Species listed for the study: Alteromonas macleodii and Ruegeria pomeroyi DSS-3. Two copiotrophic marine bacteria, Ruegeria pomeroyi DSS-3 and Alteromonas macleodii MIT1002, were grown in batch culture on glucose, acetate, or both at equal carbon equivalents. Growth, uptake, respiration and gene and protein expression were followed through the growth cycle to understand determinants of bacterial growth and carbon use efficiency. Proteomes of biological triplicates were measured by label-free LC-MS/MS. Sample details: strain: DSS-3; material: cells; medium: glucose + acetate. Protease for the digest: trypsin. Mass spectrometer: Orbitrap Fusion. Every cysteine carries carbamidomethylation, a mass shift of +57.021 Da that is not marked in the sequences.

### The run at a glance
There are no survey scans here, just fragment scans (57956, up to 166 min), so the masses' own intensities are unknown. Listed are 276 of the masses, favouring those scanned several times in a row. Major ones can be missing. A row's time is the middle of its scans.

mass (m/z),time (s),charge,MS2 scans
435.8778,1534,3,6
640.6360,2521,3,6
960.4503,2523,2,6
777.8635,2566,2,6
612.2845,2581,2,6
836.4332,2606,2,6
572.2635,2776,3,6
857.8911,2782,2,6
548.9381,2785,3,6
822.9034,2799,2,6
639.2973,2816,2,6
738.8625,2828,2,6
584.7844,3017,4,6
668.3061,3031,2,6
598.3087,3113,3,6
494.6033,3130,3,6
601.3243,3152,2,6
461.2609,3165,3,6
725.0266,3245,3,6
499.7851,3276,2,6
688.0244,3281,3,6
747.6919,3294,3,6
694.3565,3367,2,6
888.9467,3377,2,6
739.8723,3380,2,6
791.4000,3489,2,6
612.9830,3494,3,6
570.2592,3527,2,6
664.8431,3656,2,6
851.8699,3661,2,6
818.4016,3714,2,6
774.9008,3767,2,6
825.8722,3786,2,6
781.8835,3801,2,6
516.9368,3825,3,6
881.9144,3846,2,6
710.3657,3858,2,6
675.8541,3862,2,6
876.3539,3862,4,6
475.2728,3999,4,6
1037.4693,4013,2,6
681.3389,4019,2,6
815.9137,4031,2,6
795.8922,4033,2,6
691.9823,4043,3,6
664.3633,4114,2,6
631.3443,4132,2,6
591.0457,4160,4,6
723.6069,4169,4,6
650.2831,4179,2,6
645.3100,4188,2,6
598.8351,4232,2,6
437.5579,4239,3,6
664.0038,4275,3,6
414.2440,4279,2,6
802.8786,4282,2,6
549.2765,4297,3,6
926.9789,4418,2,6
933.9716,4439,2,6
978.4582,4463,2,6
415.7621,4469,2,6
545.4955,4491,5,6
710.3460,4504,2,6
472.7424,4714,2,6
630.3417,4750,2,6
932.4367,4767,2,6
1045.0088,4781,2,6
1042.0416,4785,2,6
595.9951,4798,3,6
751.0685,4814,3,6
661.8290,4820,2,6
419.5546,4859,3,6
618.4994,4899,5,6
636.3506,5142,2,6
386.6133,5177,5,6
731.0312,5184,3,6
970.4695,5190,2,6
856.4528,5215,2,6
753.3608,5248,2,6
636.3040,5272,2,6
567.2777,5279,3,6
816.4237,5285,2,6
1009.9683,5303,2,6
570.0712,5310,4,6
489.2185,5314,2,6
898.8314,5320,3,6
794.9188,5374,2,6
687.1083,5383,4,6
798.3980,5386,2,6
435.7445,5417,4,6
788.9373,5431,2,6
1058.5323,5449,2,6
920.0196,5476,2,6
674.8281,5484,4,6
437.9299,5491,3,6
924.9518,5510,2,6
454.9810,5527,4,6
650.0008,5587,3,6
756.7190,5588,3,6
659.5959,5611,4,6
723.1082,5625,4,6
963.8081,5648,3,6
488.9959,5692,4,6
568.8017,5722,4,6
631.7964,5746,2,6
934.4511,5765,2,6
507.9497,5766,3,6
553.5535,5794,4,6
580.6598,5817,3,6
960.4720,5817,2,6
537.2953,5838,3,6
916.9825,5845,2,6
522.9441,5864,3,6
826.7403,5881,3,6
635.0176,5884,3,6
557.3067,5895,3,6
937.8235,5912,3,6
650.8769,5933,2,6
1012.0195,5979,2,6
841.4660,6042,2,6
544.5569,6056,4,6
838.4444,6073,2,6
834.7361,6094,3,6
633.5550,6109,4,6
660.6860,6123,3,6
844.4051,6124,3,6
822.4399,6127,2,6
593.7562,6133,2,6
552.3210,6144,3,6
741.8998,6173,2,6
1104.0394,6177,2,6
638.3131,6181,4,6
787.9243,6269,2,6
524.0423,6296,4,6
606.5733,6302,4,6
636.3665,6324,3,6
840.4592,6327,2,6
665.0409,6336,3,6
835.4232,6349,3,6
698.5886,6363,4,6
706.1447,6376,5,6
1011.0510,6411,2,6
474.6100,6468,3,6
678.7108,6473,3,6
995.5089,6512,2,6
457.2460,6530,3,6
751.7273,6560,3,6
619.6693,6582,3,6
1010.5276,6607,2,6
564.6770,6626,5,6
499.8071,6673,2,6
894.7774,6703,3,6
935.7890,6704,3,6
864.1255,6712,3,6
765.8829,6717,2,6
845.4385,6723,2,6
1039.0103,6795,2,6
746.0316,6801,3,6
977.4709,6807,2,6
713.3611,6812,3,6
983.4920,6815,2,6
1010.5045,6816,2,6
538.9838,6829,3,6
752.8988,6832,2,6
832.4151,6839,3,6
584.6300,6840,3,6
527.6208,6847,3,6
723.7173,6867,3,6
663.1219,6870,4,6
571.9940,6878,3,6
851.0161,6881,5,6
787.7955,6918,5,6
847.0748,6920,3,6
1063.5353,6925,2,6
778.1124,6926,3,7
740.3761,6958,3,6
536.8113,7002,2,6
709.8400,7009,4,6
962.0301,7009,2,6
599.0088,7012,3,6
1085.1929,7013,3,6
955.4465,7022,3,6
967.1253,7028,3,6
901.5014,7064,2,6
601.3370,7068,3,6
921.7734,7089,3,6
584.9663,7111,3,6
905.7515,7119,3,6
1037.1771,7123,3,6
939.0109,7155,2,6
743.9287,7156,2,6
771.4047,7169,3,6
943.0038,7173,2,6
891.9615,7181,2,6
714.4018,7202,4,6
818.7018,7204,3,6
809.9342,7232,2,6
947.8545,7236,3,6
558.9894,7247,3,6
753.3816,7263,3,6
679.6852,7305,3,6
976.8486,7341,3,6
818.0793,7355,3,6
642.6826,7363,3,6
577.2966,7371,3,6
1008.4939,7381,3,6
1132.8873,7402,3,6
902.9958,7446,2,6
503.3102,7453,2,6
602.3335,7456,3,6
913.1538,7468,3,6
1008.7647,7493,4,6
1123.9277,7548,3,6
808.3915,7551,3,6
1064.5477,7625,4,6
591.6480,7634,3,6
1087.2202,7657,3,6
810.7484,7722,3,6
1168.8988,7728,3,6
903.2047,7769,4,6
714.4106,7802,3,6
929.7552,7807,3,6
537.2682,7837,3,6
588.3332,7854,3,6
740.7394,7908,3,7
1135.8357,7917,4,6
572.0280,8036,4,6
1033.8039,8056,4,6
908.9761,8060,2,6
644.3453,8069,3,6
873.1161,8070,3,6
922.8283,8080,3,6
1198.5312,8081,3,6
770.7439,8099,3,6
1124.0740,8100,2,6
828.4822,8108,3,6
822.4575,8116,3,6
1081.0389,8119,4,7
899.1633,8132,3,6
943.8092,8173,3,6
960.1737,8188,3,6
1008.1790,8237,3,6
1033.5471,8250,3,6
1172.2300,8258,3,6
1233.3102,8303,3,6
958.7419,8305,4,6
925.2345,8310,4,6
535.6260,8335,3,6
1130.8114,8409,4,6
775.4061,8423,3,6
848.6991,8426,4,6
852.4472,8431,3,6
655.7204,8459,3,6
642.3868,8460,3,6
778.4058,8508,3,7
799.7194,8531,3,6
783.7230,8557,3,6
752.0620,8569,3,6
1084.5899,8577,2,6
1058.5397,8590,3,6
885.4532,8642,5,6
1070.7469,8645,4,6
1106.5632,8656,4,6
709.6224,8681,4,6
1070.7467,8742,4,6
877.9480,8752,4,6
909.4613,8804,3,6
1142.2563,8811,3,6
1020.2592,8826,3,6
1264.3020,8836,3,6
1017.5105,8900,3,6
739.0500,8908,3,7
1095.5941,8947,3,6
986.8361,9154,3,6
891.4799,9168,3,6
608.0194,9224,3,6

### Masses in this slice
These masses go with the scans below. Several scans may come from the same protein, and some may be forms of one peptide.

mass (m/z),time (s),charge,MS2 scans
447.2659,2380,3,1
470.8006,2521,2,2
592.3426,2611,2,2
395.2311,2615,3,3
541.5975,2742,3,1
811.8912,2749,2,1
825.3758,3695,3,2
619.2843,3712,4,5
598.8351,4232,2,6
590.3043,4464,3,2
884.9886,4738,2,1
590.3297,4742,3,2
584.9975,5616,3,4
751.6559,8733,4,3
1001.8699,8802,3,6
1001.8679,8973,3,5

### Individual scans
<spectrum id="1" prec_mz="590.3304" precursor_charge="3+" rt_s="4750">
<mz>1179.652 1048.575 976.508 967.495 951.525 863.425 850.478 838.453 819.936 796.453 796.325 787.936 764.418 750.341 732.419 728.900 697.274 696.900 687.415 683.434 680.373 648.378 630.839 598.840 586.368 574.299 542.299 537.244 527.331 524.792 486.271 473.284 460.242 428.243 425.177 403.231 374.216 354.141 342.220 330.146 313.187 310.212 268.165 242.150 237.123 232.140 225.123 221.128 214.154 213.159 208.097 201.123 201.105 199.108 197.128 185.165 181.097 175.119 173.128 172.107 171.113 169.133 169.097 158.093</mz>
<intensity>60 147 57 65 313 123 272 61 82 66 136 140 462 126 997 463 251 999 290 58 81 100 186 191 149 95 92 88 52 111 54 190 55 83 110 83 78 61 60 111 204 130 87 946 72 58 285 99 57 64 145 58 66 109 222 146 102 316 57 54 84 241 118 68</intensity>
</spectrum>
First choice: LQAPVLVEGDRM[Oxidation]IVGR
Match confidence: high
Explained peaks:
175.119: y1
232.140: y2
374.216: y6^2+
460.242: y8^2+
574.299: y10^2+
630.839: y11^2+
680.373: y12^2+
728.900: y13^2+
486.271: y13^3+
764.418: y14^2+
242.150: b2
313.187: b3
158.093: y1-NH3
527.331: y5-CH4SO
683.434: y6-CH4SO
342.220: y6-CH4SO^2+
428.243: y8-CH4SO^2+
542.299: y10-CH4SO^2+
598.840: y11-CH4SO^2+
648.378: y12-CH4SO^2+
696.900: y13-CH4SO^2+
732.419: y14-CH4SO^2+
819.936: y15-NH3^2+
225.123: b2-NH3
214.154: a2
268.165: int(APV)
310.212: int(PVL)
Looks chimeric with: MPTYTIGQLR/2 at m/z 590.31, with b3 330.146, y4 473.284, y5 586.368, y6 687.415, y7 850.478, y8 951.525, y9 1048.575

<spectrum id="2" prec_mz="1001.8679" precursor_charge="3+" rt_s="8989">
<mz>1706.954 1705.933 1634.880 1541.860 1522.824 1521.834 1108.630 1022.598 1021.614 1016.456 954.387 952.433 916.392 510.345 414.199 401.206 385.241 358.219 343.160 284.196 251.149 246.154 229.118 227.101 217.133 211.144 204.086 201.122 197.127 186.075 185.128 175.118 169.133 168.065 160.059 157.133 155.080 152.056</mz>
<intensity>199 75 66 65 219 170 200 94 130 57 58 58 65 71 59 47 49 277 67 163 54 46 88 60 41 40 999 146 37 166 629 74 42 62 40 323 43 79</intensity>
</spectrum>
First choice: ALVESGADDIEVVAINDLASPETLAHLLK
Match confidence: fairly high
Explained peaks:
510.345: y4
1021.614: y9
1108.630: y10
1521.834: y14
1634.880: y15
1705.933: y16
185.128: b2
284.196: b3
157.133: a2
343.160: int(IND)
414.199: int(AIND)
1522.824: y14 isotope

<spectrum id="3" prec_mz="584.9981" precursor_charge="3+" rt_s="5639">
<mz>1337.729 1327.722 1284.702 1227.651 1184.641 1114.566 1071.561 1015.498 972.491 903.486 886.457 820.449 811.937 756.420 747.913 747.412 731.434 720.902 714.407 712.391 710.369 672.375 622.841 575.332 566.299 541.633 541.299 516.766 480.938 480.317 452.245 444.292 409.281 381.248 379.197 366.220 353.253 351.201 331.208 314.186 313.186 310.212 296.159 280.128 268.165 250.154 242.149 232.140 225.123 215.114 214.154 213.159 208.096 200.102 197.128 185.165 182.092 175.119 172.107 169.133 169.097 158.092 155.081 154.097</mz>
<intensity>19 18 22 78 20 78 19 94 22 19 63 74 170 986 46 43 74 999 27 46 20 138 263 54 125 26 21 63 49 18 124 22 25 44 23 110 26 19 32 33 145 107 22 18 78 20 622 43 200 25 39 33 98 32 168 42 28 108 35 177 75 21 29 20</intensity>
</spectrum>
Compared with scan 1, this peptide measures about 16.00 Da lighter. Shared peaks include that scan's b2, b3, y1 and y2. Moved by the same mass, divided by the ion's charge: that scan's y6^2+ to 366.220, y8^2+ to 452.245, y10^2+ to 566.299, y11^2+ to 622.841, y12^2+ to 672.375.
First choice: LQAPVLVEGDRMIVGR
Match confidence: high
Explained peaks:
175.119: y1
232.140: y2
331.208: y3
444.292: y4
575.332: y5
731.434: y6
366.220: y6^2+
903.486: y8
452.245: y8^2+
516.766: y9^2+
566.299: y10^2+
622.841: y11^2+
672.375: y12^2+
720.902: y13^2+
480.938: y13^3+
756.420: y14^2+
820.449: y15^2+
242.149: b2
313.186: b3
158.092: y1-NH3
215.114: y2-NH3
314.186: y3-NH3
714.407: y6-NH3
886.457: y8-NH3
1015.498: y9-NH3
1114.566: y10-NH3
1227.651: y11-NH3
712.391: y13-NH3^2+
747.412: y14-H2O^2+
747.913: y14-NH3^2+
811.937: y15-NH3^2+
225.123: b2-NH3
296.159: b3-NH3
214.154: a2
169.097: int(AP)
169.133: int(PV-CO)
172.107: int(QA-CO)
185.165: int(VL-CO)
197.128: int(PV)
200.102: int(QA)
213.159: int(VL)
268.165: int(APV)
310.212: int(PVL)
381.248: int(APVL)
409.281: int(PVLV)

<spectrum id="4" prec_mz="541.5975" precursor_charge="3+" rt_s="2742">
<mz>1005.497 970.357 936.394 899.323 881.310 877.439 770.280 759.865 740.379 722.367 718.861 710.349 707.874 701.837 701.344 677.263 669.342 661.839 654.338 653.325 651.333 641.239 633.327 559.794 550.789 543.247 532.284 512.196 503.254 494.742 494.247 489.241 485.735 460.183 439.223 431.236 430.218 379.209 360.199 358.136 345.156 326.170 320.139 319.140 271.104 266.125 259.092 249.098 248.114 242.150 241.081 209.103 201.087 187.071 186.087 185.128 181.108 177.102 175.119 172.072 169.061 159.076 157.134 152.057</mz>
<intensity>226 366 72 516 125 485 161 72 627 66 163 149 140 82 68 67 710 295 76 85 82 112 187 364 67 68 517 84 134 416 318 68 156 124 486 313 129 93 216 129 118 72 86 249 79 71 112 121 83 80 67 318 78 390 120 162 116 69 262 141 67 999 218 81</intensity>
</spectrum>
First choice: DANGFIQHAHTAGGAR
Match confidence: high
Explained peaks:
175.119: y1
360.199: y4
431.236: y5
532.284: y6
669.342: y7
740.379: y8
877.439: y9
439.223: y9^2+
1005.497: y10
503.254: y10^2+
559.794: y11^2+
633.327: y12^2+
661.839: y13^2+
718.861: y14^2+
187.071: b2
358.136: b4
651.333: y7-H2O
326.170: y7-H2O^2+
722.367: y8-H2O
430.218: y9-H2O^2+
494.247: y10-H2O^2+
494.742: y10-NH3^2+
550.789: y11-H2O^2+
653.325: y13-NH3^2+
710.349: y14-NH3^2+
169.061: b2-H2O
159.076: a2
172.072: int(NG)
181.108: int(HA-CO)
186.087: int(AN)
209.103: int(HA)
242.150: int(IQ)
266.125: int(QH)
319.140: int(NGF)
379.209: int(IQH)

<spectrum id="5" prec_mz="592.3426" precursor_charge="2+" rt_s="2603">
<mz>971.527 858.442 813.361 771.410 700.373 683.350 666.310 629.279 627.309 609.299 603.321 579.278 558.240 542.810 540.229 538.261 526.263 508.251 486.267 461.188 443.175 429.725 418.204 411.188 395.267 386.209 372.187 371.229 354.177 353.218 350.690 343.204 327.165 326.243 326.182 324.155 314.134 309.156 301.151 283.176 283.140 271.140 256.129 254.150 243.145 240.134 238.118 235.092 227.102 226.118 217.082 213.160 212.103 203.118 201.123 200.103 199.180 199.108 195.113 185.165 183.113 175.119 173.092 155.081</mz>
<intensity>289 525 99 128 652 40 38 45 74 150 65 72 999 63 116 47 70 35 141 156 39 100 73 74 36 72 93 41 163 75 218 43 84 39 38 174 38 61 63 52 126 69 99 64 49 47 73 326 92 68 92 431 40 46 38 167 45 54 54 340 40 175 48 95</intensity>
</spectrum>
First choice: VLISAPGKGADR
Match confidence: high
Explained peaks:
175.119: y1
418.204: y4
603.321: y6
700.373: y7
350.690: y7^2+
771.410: y8
386.209: y8^2+
858.442: y9
429.725: y9^2+
971.527: y10
486.267: y10^2+
542.810: y11^2+
213.160: b2
326.243: b3
683.350: y7-NH3
395.267: b4-H2O
185.165: a2
155.081: int(PG)
183.113: int(IS-H2O)
201.123: int(IS)
226.118: int(APG)
238.118: int(SAP-H2O)
243.145: int(GKG)
256.129: int(SAP)
283.176: int(PGK)
526.263: int(PGKGAD)
Looks chimeric with: AGAATPSAPPESE/2 at m/z 592.77, with b3 200.103, y2 235.092, b4 271.140, b5 372.187, y4 461.188, y5 558.240, b8 627.309, y6 629.279, y8 813.361

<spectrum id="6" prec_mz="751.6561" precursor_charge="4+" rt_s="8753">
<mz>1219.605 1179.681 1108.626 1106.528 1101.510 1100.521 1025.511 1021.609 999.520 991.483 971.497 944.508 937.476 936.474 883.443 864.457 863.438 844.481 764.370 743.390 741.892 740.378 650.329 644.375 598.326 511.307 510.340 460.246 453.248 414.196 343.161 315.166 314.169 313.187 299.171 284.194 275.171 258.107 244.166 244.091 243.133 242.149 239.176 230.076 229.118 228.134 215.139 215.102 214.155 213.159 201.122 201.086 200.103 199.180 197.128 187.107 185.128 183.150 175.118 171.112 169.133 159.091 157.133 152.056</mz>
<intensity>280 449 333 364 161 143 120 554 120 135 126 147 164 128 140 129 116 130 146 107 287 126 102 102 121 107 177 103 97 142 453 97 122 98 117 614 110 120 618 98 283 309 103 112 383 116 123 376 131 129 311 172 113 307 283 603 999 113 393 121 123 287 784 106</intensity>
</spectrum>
Same neutral mass as scan 2, in a different charge state, but 4 min earlier. Recurring here: that scan's b2, b3, y4, y9 and y10.
First choice: ALVESGADDIEVVAINDLASPETLAHLLK
Match confidence: fairly high
Explained peaks:
510.340: y4
1021.609: y9
511.307: y9^2+
1108.626: y10
1179.681: y11
864.457: y25^3+
185.128: b2
284.194: b3
1100.521: b11
844.481: y16-H2O^2+
157.133: a2
244.091: int(GAD)
299.171: int(AIN)
343.161: int(IND)
414.196: int(AIND)

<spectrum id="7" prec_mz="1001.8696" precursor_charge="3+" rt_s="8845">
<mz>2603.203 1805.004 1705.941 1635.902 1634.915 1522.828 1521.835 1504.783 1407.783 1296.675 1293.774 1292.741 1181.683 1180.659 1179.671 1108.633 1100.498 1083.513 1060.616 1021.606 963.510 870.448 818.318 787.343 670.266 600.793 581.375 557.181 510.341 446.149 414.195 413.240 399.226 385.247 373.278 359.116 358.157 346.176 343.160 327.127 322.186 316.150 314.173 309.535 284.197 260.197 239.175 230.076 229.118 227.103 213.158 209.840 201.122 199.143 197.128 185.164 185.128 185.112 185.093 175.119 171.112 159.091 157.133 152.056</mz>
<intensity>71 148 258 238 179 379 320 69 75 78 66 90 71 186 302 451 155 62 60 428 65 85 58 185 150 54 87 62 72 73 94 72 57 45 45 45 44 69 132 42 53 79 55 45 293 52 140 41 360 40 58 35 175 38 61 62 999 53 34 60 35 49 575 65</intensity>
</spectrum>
Same precursor as scan 2, but 2 min earlier. Recurring here: that scan's b2, b3, y4, y9, y10, y14, y15 and y16.
First choice: ALVESGADDIEVVAINDLASPETLAHLLK
Match confidence: high
Explained peaks:
260.197: y2
373.278: y3
510.341: y4
581.375: y5
1021.606: y9
1108.633: y10
1179.671: y11
1292.741: y12
1407.783: y13
1521.835: y14
1634.915: y15
1705.941: y16
1805.004: y17
185.128: b2
284.197: b3
413.240: b4
1100.498: b11
1504.783: y14-NH3
157.133: a2
385.247: a4
171.112: int(VA)
185.093: int(SP)
185.164: int(LV-CO)
199.143: int(VV)
201.122: int(VE-CO)
213.158: int(LV)
227.103: int(PE)
229.118: int(VE)
230.076: int(ND)
316.150: int(VES)
322.186: int(LAH)
343.160: int(IND)
358.157: int(DIE)
359.116: int(GADD)
399.226: int(EVVA)
414.195: int(AIND)
1522.828: y14 isotope

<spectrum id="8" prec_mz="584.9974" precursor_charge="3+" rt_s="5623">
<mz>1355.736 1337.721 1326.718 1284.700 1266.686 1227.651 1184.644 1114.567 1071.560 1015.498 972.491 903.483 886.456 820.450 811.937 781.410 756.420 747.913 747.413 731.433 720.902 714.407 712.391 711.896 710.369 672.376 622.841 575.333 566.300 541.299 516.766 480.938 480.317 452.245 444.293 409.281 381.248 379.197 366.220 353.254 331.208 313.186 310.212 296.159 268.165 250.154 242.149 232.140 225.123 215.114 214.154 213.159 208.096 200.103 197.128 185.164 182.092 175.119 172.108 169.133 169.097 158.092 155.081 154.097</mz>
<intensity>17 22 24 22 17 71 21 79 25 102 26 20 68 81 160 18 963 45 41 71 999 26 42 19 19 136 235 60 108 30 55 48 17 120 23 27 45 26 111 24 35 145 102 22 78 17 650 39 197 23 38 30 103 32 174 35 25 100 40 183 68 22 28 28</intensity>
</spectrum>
The same precursor as scan 3 and at about the same time. The peaks in common include that scan's y9^2+, y10^2+, y11^2+, y12^2+, y13^2+, y13^3+, y14^2+ and y15^2+.
First choice: LQAPVLVEGDRMIVGR
Match confidence: high
Explained peaks:
175.119: y1
232.140: y2
331.208: y3
444.293: y4
575.333: y5
731.433: y6
366.220: y6^2+
903.483: y8
452.245: y8^2+
516.766: y9^2+
566.300: y10^2+
622.841: y11^2+
672.376: y12^2+
720.902: y13^2+
480.938: y13^3+
756.420: y14^2+
820.450: y15^2+
242.149: b2
313.186: b3
711.896: b13^2+
158.092: y1-NH3
215.114: y2-NH3
714.407: y6-NH3
886.456: y8-NH3
1015.498: y9-NH3
1114.567: y10-NH3
1227.651: y11-NH3
1326.718: y12-NH3
712.391: y13-NH3^2+
747.413: y14-H2O^2+
747.913: y14-NH3^2+
811.937: y15-NH3^2+
225.123: b2-NH3
296.159: b3-NH3
214.154: a2
169.097: int(AP)
169.133: int(PV-CO)
172.108: int(QA-CO)
185.164: int(VL-CO)
197.128: int(PV)
200.103: int(QA)
213.159: int(VL)
268.165: int(APV)
310.212: int(PVL)
381.248: int(APVL)
409.281: int(PVLV)

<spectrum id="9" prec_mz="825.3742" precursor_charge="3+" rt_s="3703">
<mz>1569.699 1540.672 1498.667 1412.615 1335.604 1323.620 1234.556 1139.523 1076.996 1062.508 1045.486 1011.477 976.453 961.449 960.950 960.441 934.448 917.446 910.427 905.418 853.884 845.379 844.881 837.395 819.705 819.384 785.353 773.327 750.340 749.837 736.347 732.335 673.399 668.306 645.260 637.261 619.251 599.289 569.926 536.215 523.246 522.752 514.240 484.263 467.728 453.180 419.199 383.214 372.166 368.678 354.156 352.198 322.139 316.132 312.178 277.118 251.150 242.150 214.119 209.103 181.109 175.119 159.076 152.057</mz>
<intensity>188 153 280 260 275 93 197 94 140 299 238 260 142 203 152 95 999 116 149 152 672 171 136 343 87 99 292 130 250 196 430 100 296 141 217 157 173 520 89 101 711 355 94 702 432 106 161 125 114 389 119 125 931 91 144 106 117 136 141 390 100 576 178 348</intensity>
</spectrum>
First choice: TGYMTTIHAYTGDQPTHDTAHR
Match confidence: high
Explained peaks:
175.119: y1
312.178: y2
383.214: y3
484.263: y4
599.289: y5
736.347: y6
368.678: y6^2+
837.395: y7
419.199: y7^2+
934.448: y8
467.728: y8^2+
1062.508: y9
1234.556: y11
1335.604: y12
668.306: y12^2+
1498.667: y13
749.837: y13^2+
1569.699: y14
785.353: y14^2+
853.884: y15^2+
910.427: y16^2+
960.950: y17^2+
1011.477: y18^2+
1076.996: y19^2+
159.076: b2
322.139: b3
453.180: b4
905.418: b8
976.453: b9
1139.523: b10
1412.615: b13
1540.672: b14
1045.486: y9-NH3
522.752: y9-H2O^2+
523.246: y9-NH3^2+
844.881: y15-H2O^2+
845.379: y15-NH3^2+
536.215: b5-H2O
637.261: b6-H2O
819.705: precursor-NH3^3+
181.109: int(HA-CO)
209.103: int(HA)
251.150: int(IH)
352.198: int(TIH)
372.166: int(HAY)
750.340: y13^2+ isotope
961.449: y17^2+ isotope

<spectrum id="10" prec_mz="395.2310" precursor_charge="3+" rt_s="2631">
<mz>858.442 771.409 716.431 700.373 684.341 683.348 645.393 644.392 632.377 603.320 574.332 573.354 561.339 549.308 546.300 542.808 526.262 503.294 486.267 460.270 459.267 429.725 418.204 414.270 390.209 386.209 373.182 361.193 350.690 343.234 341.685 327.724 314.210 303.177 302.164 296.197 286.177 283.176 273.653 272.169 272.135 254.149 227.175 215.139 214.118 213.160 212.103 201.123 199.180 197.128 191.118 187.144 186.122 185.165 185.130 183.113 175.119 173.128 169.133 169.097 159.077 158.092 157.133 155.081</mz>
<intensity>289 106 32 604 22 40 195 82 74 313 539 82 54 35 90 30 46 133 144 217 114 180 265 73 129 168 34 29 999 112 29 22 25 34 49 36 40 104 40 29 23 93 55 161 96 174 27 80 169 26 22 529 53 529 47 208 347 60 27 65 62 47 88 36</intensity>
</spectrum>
The same neutral mass as scan 5, in a different charge state and at about the same time. Recurring here: scan 5's y7, y7^2+, y8, y8^2+, y9, y9^2+, y10^2+ and y11^2+.
First choice: VLISAPGKGADR
Match confidence: high
Explained peaks:
175.119: y1
418.204: y4
546.300: y5
273.653: y5^2+
603.320: y6
302.164: y6^2+
700.373: y7
350.690: y7^2+
771.409: y8
386.209: y8^2+
858.442: y9
429.725: y9^2+
486.267: y10^2+
542.808: y11^2+
213.160: b2
158.092: y1-NH3
272.135: y2-H2O
683.348: y7-NH3
341.685: y7-H2O^2+
185.165: a2
155.081: int(PG)
169.097: int(AP)
173.128: int(IS-CO)
183.113: int(IS-H2O)
186.122: int(GK)
199.180: int(LI-CO)
201.123: int(IS)
227.175: int(LI)
283.176: int(PGK)
296.197: int(LIS-H2O)
314.210: int(LIS)
526.262: int(PGKGAD)
Looks chimeric with: GTAFAPVK/2 at m/z 395.73, with b2 159.077, y3 343.234, y4 414.270, y5 561.339, y6 632.377

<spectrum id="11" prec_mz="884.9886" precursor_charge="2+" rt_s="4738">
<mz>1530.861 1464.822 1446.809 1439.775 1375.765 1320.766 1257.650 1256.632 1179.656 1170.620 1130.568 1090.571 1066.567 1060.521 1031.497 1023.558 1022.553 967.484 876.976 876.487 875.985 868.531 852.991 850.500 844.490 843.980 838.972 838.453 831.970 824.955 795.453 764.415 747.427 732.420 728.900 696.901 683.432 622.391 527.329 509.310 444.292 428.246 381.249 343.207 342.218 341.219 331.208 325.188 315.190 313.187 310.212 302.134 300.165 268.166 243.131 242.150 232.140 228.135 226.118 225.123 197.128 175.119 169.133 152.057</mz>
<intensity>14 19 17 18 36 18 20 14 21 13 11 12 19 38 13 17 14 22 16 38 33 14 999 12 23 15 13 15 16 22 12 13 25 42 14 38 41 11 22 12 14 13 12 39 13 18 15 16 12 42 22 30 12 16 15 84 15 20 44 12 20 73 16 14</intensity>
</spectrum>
The same neutral mass as scan 1, at another charge and at about the same time. Recurring here: scan 1's b2, b3, y1, y2, y13^2+ and y14^2+.
First choice: LQAPVLVEGDRM[Oxidation]IVGR
Match confidence: high
Explained peaks:
175.119: y1
232.140: y2
331.208: y3
444.292: y4
747.427: y6
728.900: y13^2+
764.415: y14^2+
242.150: b2
313.187: b3
509.310: b5
622.391: b6
850.500: b8
1022.553: b10
527.329: y5-CH4SO
683.432: y6-CH4SO
1031.497: y9-NH3
1130.568: y10-NH3
1439.775: y13-NH3
696.901: y13-CH4SO^2+
732.420: y14-CH4SO^2+
225.123: b2-NH3
1530.861: b15-CH4SO
852.991: precursor-CH4SO^2+
875.985: precursor-H2O^2+
876.487: precursor-H2O^2+ isotope
1023.558: b10 isotope

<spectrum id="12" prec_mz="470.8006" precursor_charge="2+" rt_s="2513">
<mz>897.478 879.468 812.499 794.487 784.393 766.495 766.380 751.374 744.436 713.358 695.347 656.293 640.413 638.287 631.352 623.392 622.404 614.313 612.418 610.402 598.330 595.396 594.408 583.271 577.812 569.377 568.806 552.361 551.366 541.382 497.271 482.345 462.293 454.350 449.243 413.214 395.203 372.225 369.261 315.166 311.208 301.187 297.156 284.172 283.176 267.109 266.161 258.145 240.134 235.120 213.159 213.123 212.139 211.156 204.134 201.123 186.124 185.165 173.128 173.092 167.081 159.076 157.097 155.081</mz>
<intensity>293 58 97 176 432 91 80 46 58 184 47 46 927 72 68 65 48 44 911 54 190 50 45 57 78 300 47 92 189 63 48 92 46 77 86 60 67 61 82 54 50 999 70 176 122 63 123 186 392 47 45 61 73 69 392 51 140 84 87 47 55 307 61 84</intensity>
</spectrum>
First choice: RVLISAPGK
Match confidence: high
Explained peaks:
204.134: y2
301.187: y3
372.225: y4
369.261: b3
482.345: b4
569.377: b5
640.413: b6
794.487: b8
186.124: y2-H2O
283.176: y3-H2O
551.366: b5-H2O
622.404: b6-H2O
623.392: b6-NH3
454.350: a4
541.382: a5
612.418: a6
766.495: a8

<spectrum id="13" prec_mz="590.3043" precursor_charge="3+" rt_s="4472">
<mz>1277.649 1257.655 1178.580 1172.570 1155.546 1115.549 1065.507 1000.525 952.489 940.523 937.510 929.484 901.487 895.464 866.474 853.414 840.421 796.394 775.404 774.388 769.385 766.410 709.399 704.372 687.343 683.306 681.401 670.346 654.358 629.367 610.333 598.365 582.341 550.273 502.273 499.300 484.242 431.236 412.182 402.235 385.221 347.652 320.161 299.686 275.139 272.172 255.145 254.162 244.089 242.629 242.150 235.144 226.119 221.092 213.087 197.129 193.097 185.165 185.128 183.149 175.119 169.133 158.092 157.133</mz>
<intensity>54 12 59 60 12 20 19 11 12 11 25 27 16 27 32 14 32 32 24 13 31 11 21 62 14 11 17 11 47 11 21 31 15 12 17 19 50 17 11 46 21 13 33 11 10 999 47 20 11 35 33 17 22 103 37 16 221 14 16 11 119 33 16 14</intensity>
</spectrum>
First choice: GYVLRDPQADGLPDPR
Match confidence: high
Explained peaks:
175.119: y1
272.172: y2
242.629: y4^2+
654.358: y6
769.385: y7
840.421: y8
221.092: b2
320.161: b3
704.372: b6
929.484: b8
1000.525: b9
1115.549: b10
1172.570: b11
158.092: y1-NH3
254.162: y2-H2O
255.145: y2-NH3
687.343: b6-NH3
1155.546: b11-NH3
193.097: a2
901.487: a8
213.087: int(DP)
226.119: int(PQ)
385.221: int(LRD)
412.182: int(DPQA)

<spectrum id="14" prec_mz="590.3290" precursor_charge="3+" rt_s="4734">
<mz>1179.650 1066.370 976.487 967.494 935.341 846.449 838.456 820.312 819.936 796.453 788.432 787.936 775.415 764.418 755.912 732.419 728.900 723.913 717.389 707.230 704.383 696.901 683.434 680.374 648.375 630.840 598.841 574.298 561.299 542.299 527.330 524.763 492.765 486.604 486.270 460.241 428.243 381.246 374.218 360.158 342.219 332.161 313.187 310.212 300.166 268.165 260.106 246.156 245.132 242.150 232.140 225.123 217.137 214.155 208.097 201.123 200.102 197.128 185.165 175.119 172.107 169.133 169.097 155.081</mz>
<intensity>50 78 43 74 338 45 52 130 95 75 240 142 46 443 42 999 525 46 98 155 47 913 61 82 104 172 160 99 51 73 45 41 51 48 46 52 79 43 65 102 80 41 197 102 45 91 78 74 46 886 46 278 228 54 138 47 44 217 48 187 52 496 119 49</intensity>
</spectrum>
Same neutral mass as scan 11, in a different charge state and at about the same time. Recurring here: that scan's b2, b3, y1, y2, y13^2+ and y14^2+.
First choice: LQAPVLVEGDRM[Oxidation]IVGR
Match confidence: high
Explained peaks:
175.119: y1
232.140: y2
374.218: y6^2+
460.241: y8^2+
524.763: y9^2+
574.298: y10^2+
630.840: y11^2+
680.374: y12^2+
728.900: y13^2+
486.270: y13^3+
764.418: y14^2+
242.150: b2
313.187: b3
527.330: y5-CH4SO
683.434: y6-CH4SO
342.219: y6-CH4SO^2+
428.243: y8-CH4SO^2+
492.765: y9-CH4SO^2+
542.299: y10-CH4SO^2+
598.841: y11-CH4SO^2+
648.375: y12-CH4SO^2+
696.901: y13-CH4SO^2+
732.419: y14-CH4SO^2+
755.912: y14-NH3^2+
819.936: y15-NH3^2+
225.123: b2-NH3
214.155: a2
268.165: int(APV)
310.212: int(PVL)
381.246: int(APVL)
486.604: y13^3+ isotope

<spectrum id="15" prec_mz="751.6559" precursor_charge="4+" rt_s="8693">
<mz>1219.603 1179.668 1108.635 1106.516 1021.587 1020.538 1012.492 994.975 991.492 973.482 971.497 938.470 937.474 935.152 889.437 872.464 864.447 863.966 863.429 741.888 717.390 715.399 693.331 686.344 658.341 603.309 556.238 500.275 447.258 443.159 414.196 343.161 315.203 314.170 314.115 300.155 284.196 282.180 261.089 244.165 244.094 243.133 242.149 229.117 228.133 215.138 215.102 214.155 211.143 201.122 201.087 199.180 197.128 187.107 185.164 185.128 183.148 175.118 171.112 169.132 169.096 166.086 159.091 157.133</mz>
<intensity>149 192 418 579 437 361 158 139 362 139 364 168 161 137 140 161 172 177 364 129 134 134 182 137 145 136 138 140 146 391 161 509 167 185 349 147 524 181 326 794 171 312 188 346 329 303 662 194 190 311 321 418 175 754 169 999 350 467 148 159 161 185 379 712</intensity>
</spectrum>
The same precursor as scan 6. Recurring here: scan 6's b2, b3, y9, y10, y11 and y25^3+.
First choice: ALVESGADDIEVVAINDLASPETLAHLLK
Match confidence: fairly high
Explained peaks:
1021.587: y9
1108.635: y10
1179.668: y11
864.447: y25^3+
185.128: b2
284.196: b3
500.275: b5
157.133: a2

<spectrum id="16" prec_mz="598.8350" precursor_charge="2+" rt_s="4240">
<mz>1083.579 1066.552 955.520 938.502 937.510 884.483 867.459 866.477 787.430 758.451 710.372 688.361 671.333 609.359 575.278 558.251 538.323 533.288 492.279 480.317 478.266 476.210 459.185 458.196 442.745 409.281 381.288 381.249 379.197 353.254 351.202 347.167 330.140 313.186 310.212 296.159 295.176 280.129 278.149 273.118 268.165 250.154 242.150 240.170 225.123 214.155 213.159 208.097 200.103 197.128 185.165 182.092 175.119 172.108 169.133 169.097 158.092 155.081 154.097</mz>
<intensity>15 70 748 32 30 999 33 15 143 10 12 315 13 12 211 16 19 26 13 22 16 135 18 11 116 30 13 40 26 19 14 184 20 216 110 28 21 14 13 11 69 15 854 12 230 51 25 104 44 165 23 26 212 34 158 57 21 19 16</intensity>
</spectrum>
Compared with scan 8, the neutral mass is about 556.31 Da lighter. Shared peaks include scan 8's b2, b3 and y1. Moved by the same mass, divided by the ion's charge: scan 8's y8 to 347.167 (y3 here), y13^2+ to 442.745 (y8^2+ here), y14^2+ to 478.266 (y9^2+ here).
First choice: LQAPVLVEGDR
Match confidence: high
Explained peaks:
175.119: y1
347.167: y3
476.210: y4
575.278: y5
688.361: y6
787.430: y7
884.483: y8
442.745: y8^2+
955.520: y9
478.266: y9^2+
1083.579: y10
242.150: b2
313.186: b3
158.092: y1-NH3
273.118: y2-NH3
330.140: y3-NH3
458.196: y4-H2O
459.185: y4-NH3
558.251: y5-NH3
671.333: y6-NH3
866.477: y8-H2O
867.459: y8-NH3
937.510: y9-H2O
938.502: y9-NH3
1066.552: y10-NH3
533.288: y10-H2O^2+
225.123: b2-NH3
295.176: b3-H2O
296.159: b3-NH3
492.279: b5-NH3
214.155: a2
169.097: int(AP)
169.133: int(PV-CO)
172.108: int(QA-CO)
185.165: int(VL-CO)
197.128: int(PV)
200.103: int(QA)
213.159: int(VL)
268.165: int(APV)
310.212: int(PVL)
381.249: int(APVL)
409.281: int(PVLV)
538.323: int(PVLVE)

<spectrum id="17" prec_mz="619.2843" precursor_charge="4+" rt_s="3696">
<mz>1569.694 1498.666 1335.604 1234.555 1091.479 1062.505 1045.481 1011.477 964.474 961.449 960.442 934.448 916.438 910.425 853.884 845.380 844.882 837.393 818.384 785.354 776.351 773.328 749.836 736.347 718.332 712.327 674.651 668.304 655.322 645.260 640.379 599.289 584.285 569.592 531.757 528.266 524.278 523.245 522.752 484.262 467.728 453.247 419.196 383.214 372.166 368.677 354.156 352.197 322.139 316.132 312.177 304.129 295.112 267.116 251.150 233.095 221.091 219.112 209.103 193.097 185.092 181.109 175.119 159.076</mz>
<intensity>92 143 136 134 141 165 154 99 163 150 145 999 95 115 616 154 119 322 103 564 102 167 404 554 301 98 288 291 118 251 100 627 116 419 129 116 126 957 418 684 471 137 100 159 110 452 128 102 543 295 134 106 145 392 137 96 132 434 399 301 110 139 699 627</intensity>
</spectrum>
The same neutral mass as scan 9, in a different charge state and at about the same time. The peaks in common include scan 9's y12^2+, y13, y13^2+, y14, y14^2+, y15^2+, y16^2+ and y18^2+.
First choice: TGYMTTIHAYTGDQPTHDTAHR
Match confidence: high
Explained peaks:
175.119: y1
312.177: y2
383.214: y3
484.262: y4
599.289: y5
736.347: y6
368.677: y6^2+
837.393: y7
934.448: y8
467.728: y8^2+
1062.505: y9
531.757: y9^2+
1234.555: y11
1335.604: y12
668.304: y12^2+
1498.666: y13
749.836: y13^2+
1569.694: y14
785.354: y14^2+
853.884: y15^2+
569.592: y15^3+
910.425: y16^2+
1011.477: y18^2+
674.651: y18^3+
718.332: y19^3+
159.076: b2
322.139: b3
916.438: y8-H2O
1045.481: y9-NH3
522.752: y9-H2O^2+
523.245: y9-NH3^2+
776.351: y14-H2O^2+
844.882: y15-H2O^2+
304.129: b3-H2O
181.109: int(HA-CO)
193.097: int(GY-CO)
209.103: int(HA)
221.091: int(GY)
233.095: int(MT)
251.150: int(IH)
267.116: int(YM-CO)
295.112: int(YM)
352.197: int(TIH)
372.166: int(HAY)
453.247: int(TTIH)
845.380: y15-H2O^2+ isotope

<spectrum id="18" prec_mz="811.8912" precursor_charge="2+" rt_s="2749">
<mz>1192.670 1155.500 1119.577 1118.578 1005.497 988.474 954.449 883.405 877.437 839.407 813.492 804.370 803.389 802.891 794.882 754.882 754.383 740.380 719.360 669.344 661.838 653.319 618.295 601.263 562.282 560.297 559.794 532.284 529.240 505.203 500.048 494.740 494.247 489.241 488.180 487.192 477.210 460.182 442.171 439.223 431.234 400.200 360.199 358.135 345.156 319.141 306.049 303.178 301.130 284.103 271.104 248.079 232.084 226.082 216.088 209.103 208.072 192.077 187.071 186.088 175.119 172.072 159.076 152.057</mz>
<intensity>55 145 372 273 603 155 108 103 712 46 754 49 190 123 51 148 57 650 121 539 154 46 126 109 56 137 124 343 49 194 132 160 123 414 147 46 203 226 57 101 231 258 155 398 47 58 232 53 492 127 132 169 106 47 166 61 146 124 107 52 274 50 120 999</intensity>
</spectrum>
Same neutral mass as scan 4, in a different charge state and at about the same time. Shared peaks include that scan's y6, y7, y8, y9, y9^2+, y10, y11^2+ and y13^2+.
First choice: DANGFIQHAHTAGGAR
Match confidence: high
Explained peaks:
175.119: y1
303.178: y3
360.199: y4
431.234: y5
532.284: y6
669.344: y7
740.380: y8
877.437: y9
439.223: y9^2+
1005.497: y10
1118.578: y11
559.794: y11^2+
661.838: y13^2+
754.383: y15^2+
187.071: b2
358.135: b4
505.203: b5
883.405: b8
954.449: b9
988.474: y10-NH3
494.247: y10-H2O^2+
494.740: y10-NH3^2+
653.319: y13-NH3^2+
487.192: b5-H2O
488.180: b5-NH3
601.263: b6-NH3
159.076: a2
477.210: a5
802.891: precursor-H2O^2+
172.072: int(NG)
186.088: int(AN)
209.103: int(HA)
319.141: int(NGF)
560.297: y11^2+ isotope
803.389: precursor-H2O^2+ isotope
1119.577: y11 isotope

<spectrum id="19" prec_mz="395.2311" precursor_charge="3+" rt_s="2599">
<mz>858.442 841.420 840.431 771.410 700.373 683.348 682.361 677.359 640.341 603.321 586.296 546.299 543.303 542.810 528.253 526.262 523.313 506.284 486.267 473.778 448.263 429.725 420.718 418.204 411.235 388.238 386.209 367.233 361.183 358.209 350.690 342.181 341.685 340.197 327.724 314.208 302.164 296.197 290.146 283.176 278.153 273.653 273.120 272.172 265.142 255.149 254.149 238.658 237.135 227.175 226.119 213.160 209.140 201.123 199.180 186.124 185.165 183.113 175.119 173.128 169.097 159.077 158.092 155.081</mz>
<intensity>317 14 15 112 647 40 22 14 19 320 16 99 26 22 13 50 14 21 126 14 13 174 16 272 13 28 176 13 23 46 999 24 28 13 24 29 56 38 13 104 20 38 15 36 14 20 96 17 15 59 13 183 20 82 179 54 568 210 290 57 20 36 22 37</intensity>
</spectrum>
The same precursor as scan 10. Recurring here: that scan's y7, y7^2+, y8, y8^2+, y9, y9^2+, y10^2+ and y11^2+.
First choice: VLISAPGKGADR
Match confidence: high
Explained peaks:
175.119: y1
290.146: y2
361.183: y3
418.204: y4
546.299: y5
273.653: y5^2+
603.321: y6
302.164: y6^2+
700.373: y7
350.690: y7^2+
771.410: y8
386.209: y8^2+
858.442: y9
429.725: y9^2+
486.267: y10^2+
542.810: y11^2+
213.160: b2
158.092: y1-NH3
273.120: y2-NH3
265.142: y5-NH3^2+
586.296: y6-NH3
682.361: y7-H2O
683.348: y7-NH3
341.685: y7-H2O^2+
840.431: y9-H2O
841.420: y9-NH3
420.718: y9-H2O^2+
185.165: a2
155.081: int(PG)
159.077: int(SA)
169.097: int(AP)
173.128: int(IS-CO)
183.113: int(IS-H2O)
186.124: int(GK)
199.180: int(LI-CO)
201.123: int(IS)
226.119: int(APG)
227.175: int(LI)
283.176: int(PGK)
296.197: int(LIS-H2O)
314.208: int(LIS)
340.197: int(PGKG)
411.235: int(PGKGA)
526.262: int(PGKGAD)

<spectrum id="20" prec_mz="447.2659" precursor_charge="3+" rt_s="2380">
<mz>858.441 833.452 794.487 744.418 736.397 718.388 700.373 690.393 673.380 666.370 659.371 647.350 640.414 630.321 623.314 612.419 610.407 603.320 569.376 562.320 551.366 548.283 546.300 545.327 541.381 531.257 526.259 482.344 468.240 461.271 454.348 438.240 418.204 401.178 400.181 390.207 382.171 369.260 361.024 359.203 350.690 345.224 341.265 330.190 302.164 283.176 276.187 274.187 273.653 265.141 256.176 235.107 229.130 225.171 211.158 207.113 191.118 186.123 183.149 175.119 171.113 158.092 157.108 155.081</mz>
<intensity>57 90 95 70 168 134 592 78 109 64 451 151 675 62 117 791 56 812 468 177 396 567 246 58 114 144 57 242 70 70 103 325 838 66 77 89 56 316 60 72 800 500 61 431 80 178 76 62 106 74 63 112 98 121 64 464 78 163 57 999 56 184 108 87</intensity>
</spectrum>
Relative to scan 19, this peptide measures about 156.10 Da heavier. Recurring here: that scan's y4, y5, y5^2+, y6, y6^2+, y7, y7^2+ and y9. Moved by the same mass: that scan's b2 to 369.260 (b3 here).
First choice: RVLISAPGKGADR
Match confidence: high
Explained peaks:
175.119: y1
418.204: y4
546.300: y5
273.653: y5^2+
603.320: y6
302.164: y6^2+
700.373: y7
350.690: y7^2+
858.441: y9
256.176: b2
369.260: b3
482.344: b4
569.376: b5
640.414: b6
794.487: b8
157.108: y1-H2O
158.092: y1-NH3
401.178: y4-NH3
265.141: y5-NH3^2+
551.366: b5-H2O
276.187: b5-H2O^2+
341.265: a3
454.348: a4
541.381: a5
612.419: a6
155.081: int(PG)
186.123: int(GK)
283.176: int(PGK)
526.259: int(PGKGAD)
Looks chimeric with: RLYDVAR/2 at m/z 446.75, with y3 345.224, b4 548.283, y5 623.314, b5 647.350, b6 718.388, y6 736.397

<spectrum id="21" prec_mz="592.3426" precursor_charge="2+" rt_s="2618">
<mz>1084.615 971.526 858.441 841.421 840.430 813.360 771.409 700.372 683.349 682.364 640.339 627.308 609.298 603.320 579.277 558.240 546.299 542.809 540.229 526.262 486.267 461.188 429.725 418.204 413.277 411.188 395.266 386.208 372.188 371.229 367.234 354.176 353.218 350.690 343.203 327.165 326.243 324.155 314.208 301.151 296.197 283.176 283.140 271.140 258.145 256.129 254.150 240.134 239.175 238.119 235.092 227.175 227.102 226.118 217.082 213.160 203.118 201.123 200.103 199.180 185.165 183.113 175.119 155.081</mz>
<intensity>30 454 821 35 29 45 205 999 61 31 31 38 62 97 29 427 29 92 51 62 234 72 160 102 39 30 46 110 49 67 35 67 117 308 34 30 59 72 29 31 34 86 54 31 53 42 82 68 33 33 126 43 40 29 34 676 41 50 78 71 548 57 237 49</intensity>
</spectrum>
Same precursor as scan 5 and at about the same time. Shared peaks include scan 5's y7^2+, y8, y8^2+, y9, y9^2+, y10, y10^2+ and y11^2+.
First choice: VLISAPGKGADR
Match confidence: high
Explained peaks:
175.119: y1
418.204: y4
546.299: y5
603.320: y6
700.372: y7
350.690: y7^2+
771.409: y8
386.208: y8^2+
858.441: y9
429.725: y9^2+
971.526: y10
486.267: y10^2+
1084.615: y11
542.809: y11^2+
213.160: b2
326.243: b3
413.277: b4
682.364: y7-H2O
683.349: y7-NH3
840.430: y9-H2O
841.421: y9-NH3
395.266: b4-H2O
185.165: a2
155.081: int(PG)
183.113: int(IS-H2O)
199.180: int(LI-CO)
201.123: int(IS)
226.118: int(APG)
227.175: int(LI)
238.119: int(SAP-H2O)
256.129: int(SAP)
283.176: int(PGK)
296.197: int(LIS-H2O)
314.208: int(LIS)
526.262: int(PGKGAD)
Looks chimeric with: AGAATPSAPPESE/2 at m/z 592.77, with b3 200.103, y2 235.092, b4 271.140, b5 372.188, y4 461.188, y5 558.240, b8 627.308, y8 813.360

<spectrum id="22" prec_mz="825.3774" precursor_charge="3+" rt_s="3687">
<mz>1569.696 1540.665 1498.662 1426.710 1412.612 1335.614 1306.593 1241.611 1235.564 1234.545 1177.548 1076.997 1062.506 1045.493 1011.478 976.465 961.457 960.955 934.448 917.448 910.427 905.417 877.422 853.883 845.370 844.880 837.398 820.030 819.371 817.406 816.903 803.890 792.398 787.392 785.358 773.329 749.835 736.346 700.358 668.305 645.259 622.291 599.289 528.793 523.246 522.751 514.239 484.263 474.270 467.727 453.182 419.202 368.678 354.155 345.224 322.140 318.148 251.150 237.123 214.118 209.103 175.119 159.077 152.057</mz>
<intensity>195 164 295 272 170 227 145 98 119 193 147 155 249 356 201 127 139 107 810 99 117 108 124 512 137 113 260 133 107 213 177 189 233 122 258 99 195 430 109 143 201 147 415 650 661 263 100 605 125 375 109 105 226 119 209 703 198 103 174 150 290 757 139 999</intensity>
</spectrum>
Same neutral mass as scan 17, in a different charge state and at about the same time. Recurring here: that scan's y12^2+, y13, y13^2+, y14, y14^2+, y15^2+, y16^2+ and y18^2+.
First choice: TGYMTTIHAYTGDQPTHDTAHR
Match confidence: high
Explained peaks:
175.119: y1
484.263: y4
599.289: y5
736.346: y6
368.678: y6^2+
837.398: y7
419.202: y7^2+
934.448: y8
467.727: y8^2+
1062.506: y9
1177.548: y10
1234.545: y11
1335.614: y12
668.305: y12^2+
1498.662: y13
749.835: y13^2+
1569.696: y14
785.358: y14^2+
853.883: y15^2+
910.427: y16^2+
960.955: y17^2+
1011.478: y18^2+
1076.997: y19^2+
159.077: b2
322.140: b3
453.182: b4
905.417: b8
976.465: b9
1412.612: b13
1540.665: b14
819.371: b15^2+
1045.493: y9-NH3
522.751: y9-H2O^2+
523.246: y9-NH3^2+
844.880: y15-H2O^2+
845.370: y15-NH3^2+
877.422: a8
209.103: int(HA)
251.150: int(IH)
961.457: y17^2+ isotope

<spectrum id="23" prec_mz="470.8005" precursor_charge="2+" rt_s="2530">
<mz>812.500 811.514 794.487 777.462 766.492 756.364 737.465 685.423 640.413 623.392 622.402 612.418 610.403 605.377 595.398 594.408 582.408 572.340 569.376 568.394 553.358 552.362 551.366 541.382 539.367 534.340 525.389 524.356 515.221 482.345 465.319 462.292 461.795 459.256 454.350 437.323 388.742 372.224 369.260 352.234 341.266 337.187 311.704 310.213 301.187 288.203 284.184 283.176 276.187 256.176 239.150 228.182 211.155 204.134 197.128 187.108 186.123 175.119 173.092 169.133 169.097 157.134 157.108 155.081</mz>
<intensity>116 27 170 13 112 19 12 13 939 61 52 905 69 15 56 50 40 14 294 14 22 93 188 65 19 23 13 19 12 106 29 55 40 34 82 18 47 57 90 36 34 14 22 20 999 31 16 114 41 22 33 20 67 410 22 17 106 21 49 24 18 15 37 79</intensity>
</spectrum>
The same precursor as scan 12 and at about the same time. Shared peaks include scan 12's b3, b4, b5, b6, b8, y2, y3 and y4.
First choice: RVLISAPGK
Match confidence: high
Explained peaks:
204.134: y2
301.187: y3
372.224: y4
459.256: y5
572.340: y6
685.423: y7
256.176: b2
369.260: b3
482.345: b4
569.376: b5
640.413: b6
737.465: b7
794.487: b8
186.123: y2-H2O
187.108: y2-NH3
283.176: y3-H2O
239.150: b2-NH3
352.234: b3-NH3
465.319: b4-NH3
551.366: b5-H2O
276.187: b5-H2O^2+
622.402: b6-H2O
623.392: b6-NH3
311.704: b6-H2O^2+
777.462: b8-NH3
388.742: b8-H2O^2+
228.182: a2
341.266: a3
454.350: a4
541.382: a5
612.418: a6
766.492: a8
461.795: precursor-H2O^2+
462.292: precursor-NH3^2+
155.081: int(PG)
169.097: int(AP)

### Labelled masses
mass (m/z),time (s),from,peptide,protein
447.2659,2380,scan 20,RVLISAPGKGADR,gap-1
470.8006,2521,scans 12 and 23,RVLISAPGK,gap-1
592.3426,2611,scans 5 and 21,VLISAPGKGADR,gap-1
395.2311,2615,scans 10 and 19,VLISAPGKGADR,gap-1
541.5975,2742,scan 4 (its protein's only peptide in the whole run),DANGFIQHAHTAGGAR,Ser/Thr protein phosphatase family protein (Q5LU82) (rests on one peptide)
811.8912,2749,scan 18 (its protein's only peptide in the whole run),DANGFIQHAHTAGGAR,Ser/Thr protein phosphatase family protein (Q5LU82) (rests on one peptide)
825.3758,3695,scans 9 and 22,TGYMTTIHAYTGDQPTHDTAHR,gap-1
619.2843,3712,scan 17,TGYMTTIHAYTGDQPTHDTAHR,gap-1
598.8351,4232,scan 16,LQAPVLVEGDR,gap-1
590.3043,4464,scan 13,GYVLRDPQADGLPDPR,ctrA
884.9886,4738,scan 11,LQAPVLVEGDRM[Oxidation]IVGR,gap-1
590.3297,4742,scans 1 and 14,LQAPVLVEGDRM[Oxidation]IVGR,gap-1
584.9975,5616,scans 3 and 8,LQAPVLVEGDRMIVGR,gap-1
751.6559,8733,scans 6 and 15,ALVESGADDIEVVAINDLASPETLAHLLK,gap-1
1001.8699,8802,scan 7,ALVESGADDIEVVAINDLASPETLAHLLK,gap-1
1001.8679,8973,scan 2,ALVESGADDIEVVAINDLASPETLAHLLK,gap-1

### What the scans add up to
- Scans 1, 2, 3, 5, 6, 7, 8, 9, 10, 11, 12, 14, 15, 16, 17, 19, 20, 21, 22 and 23: 7 peptides of Glyceraldehyde-3-phosphate dehydrogenase (gap-1, Q5LVK0). These scans cover residues 20-48, 56-71, 116-128 and 171-192 of its 341 residues.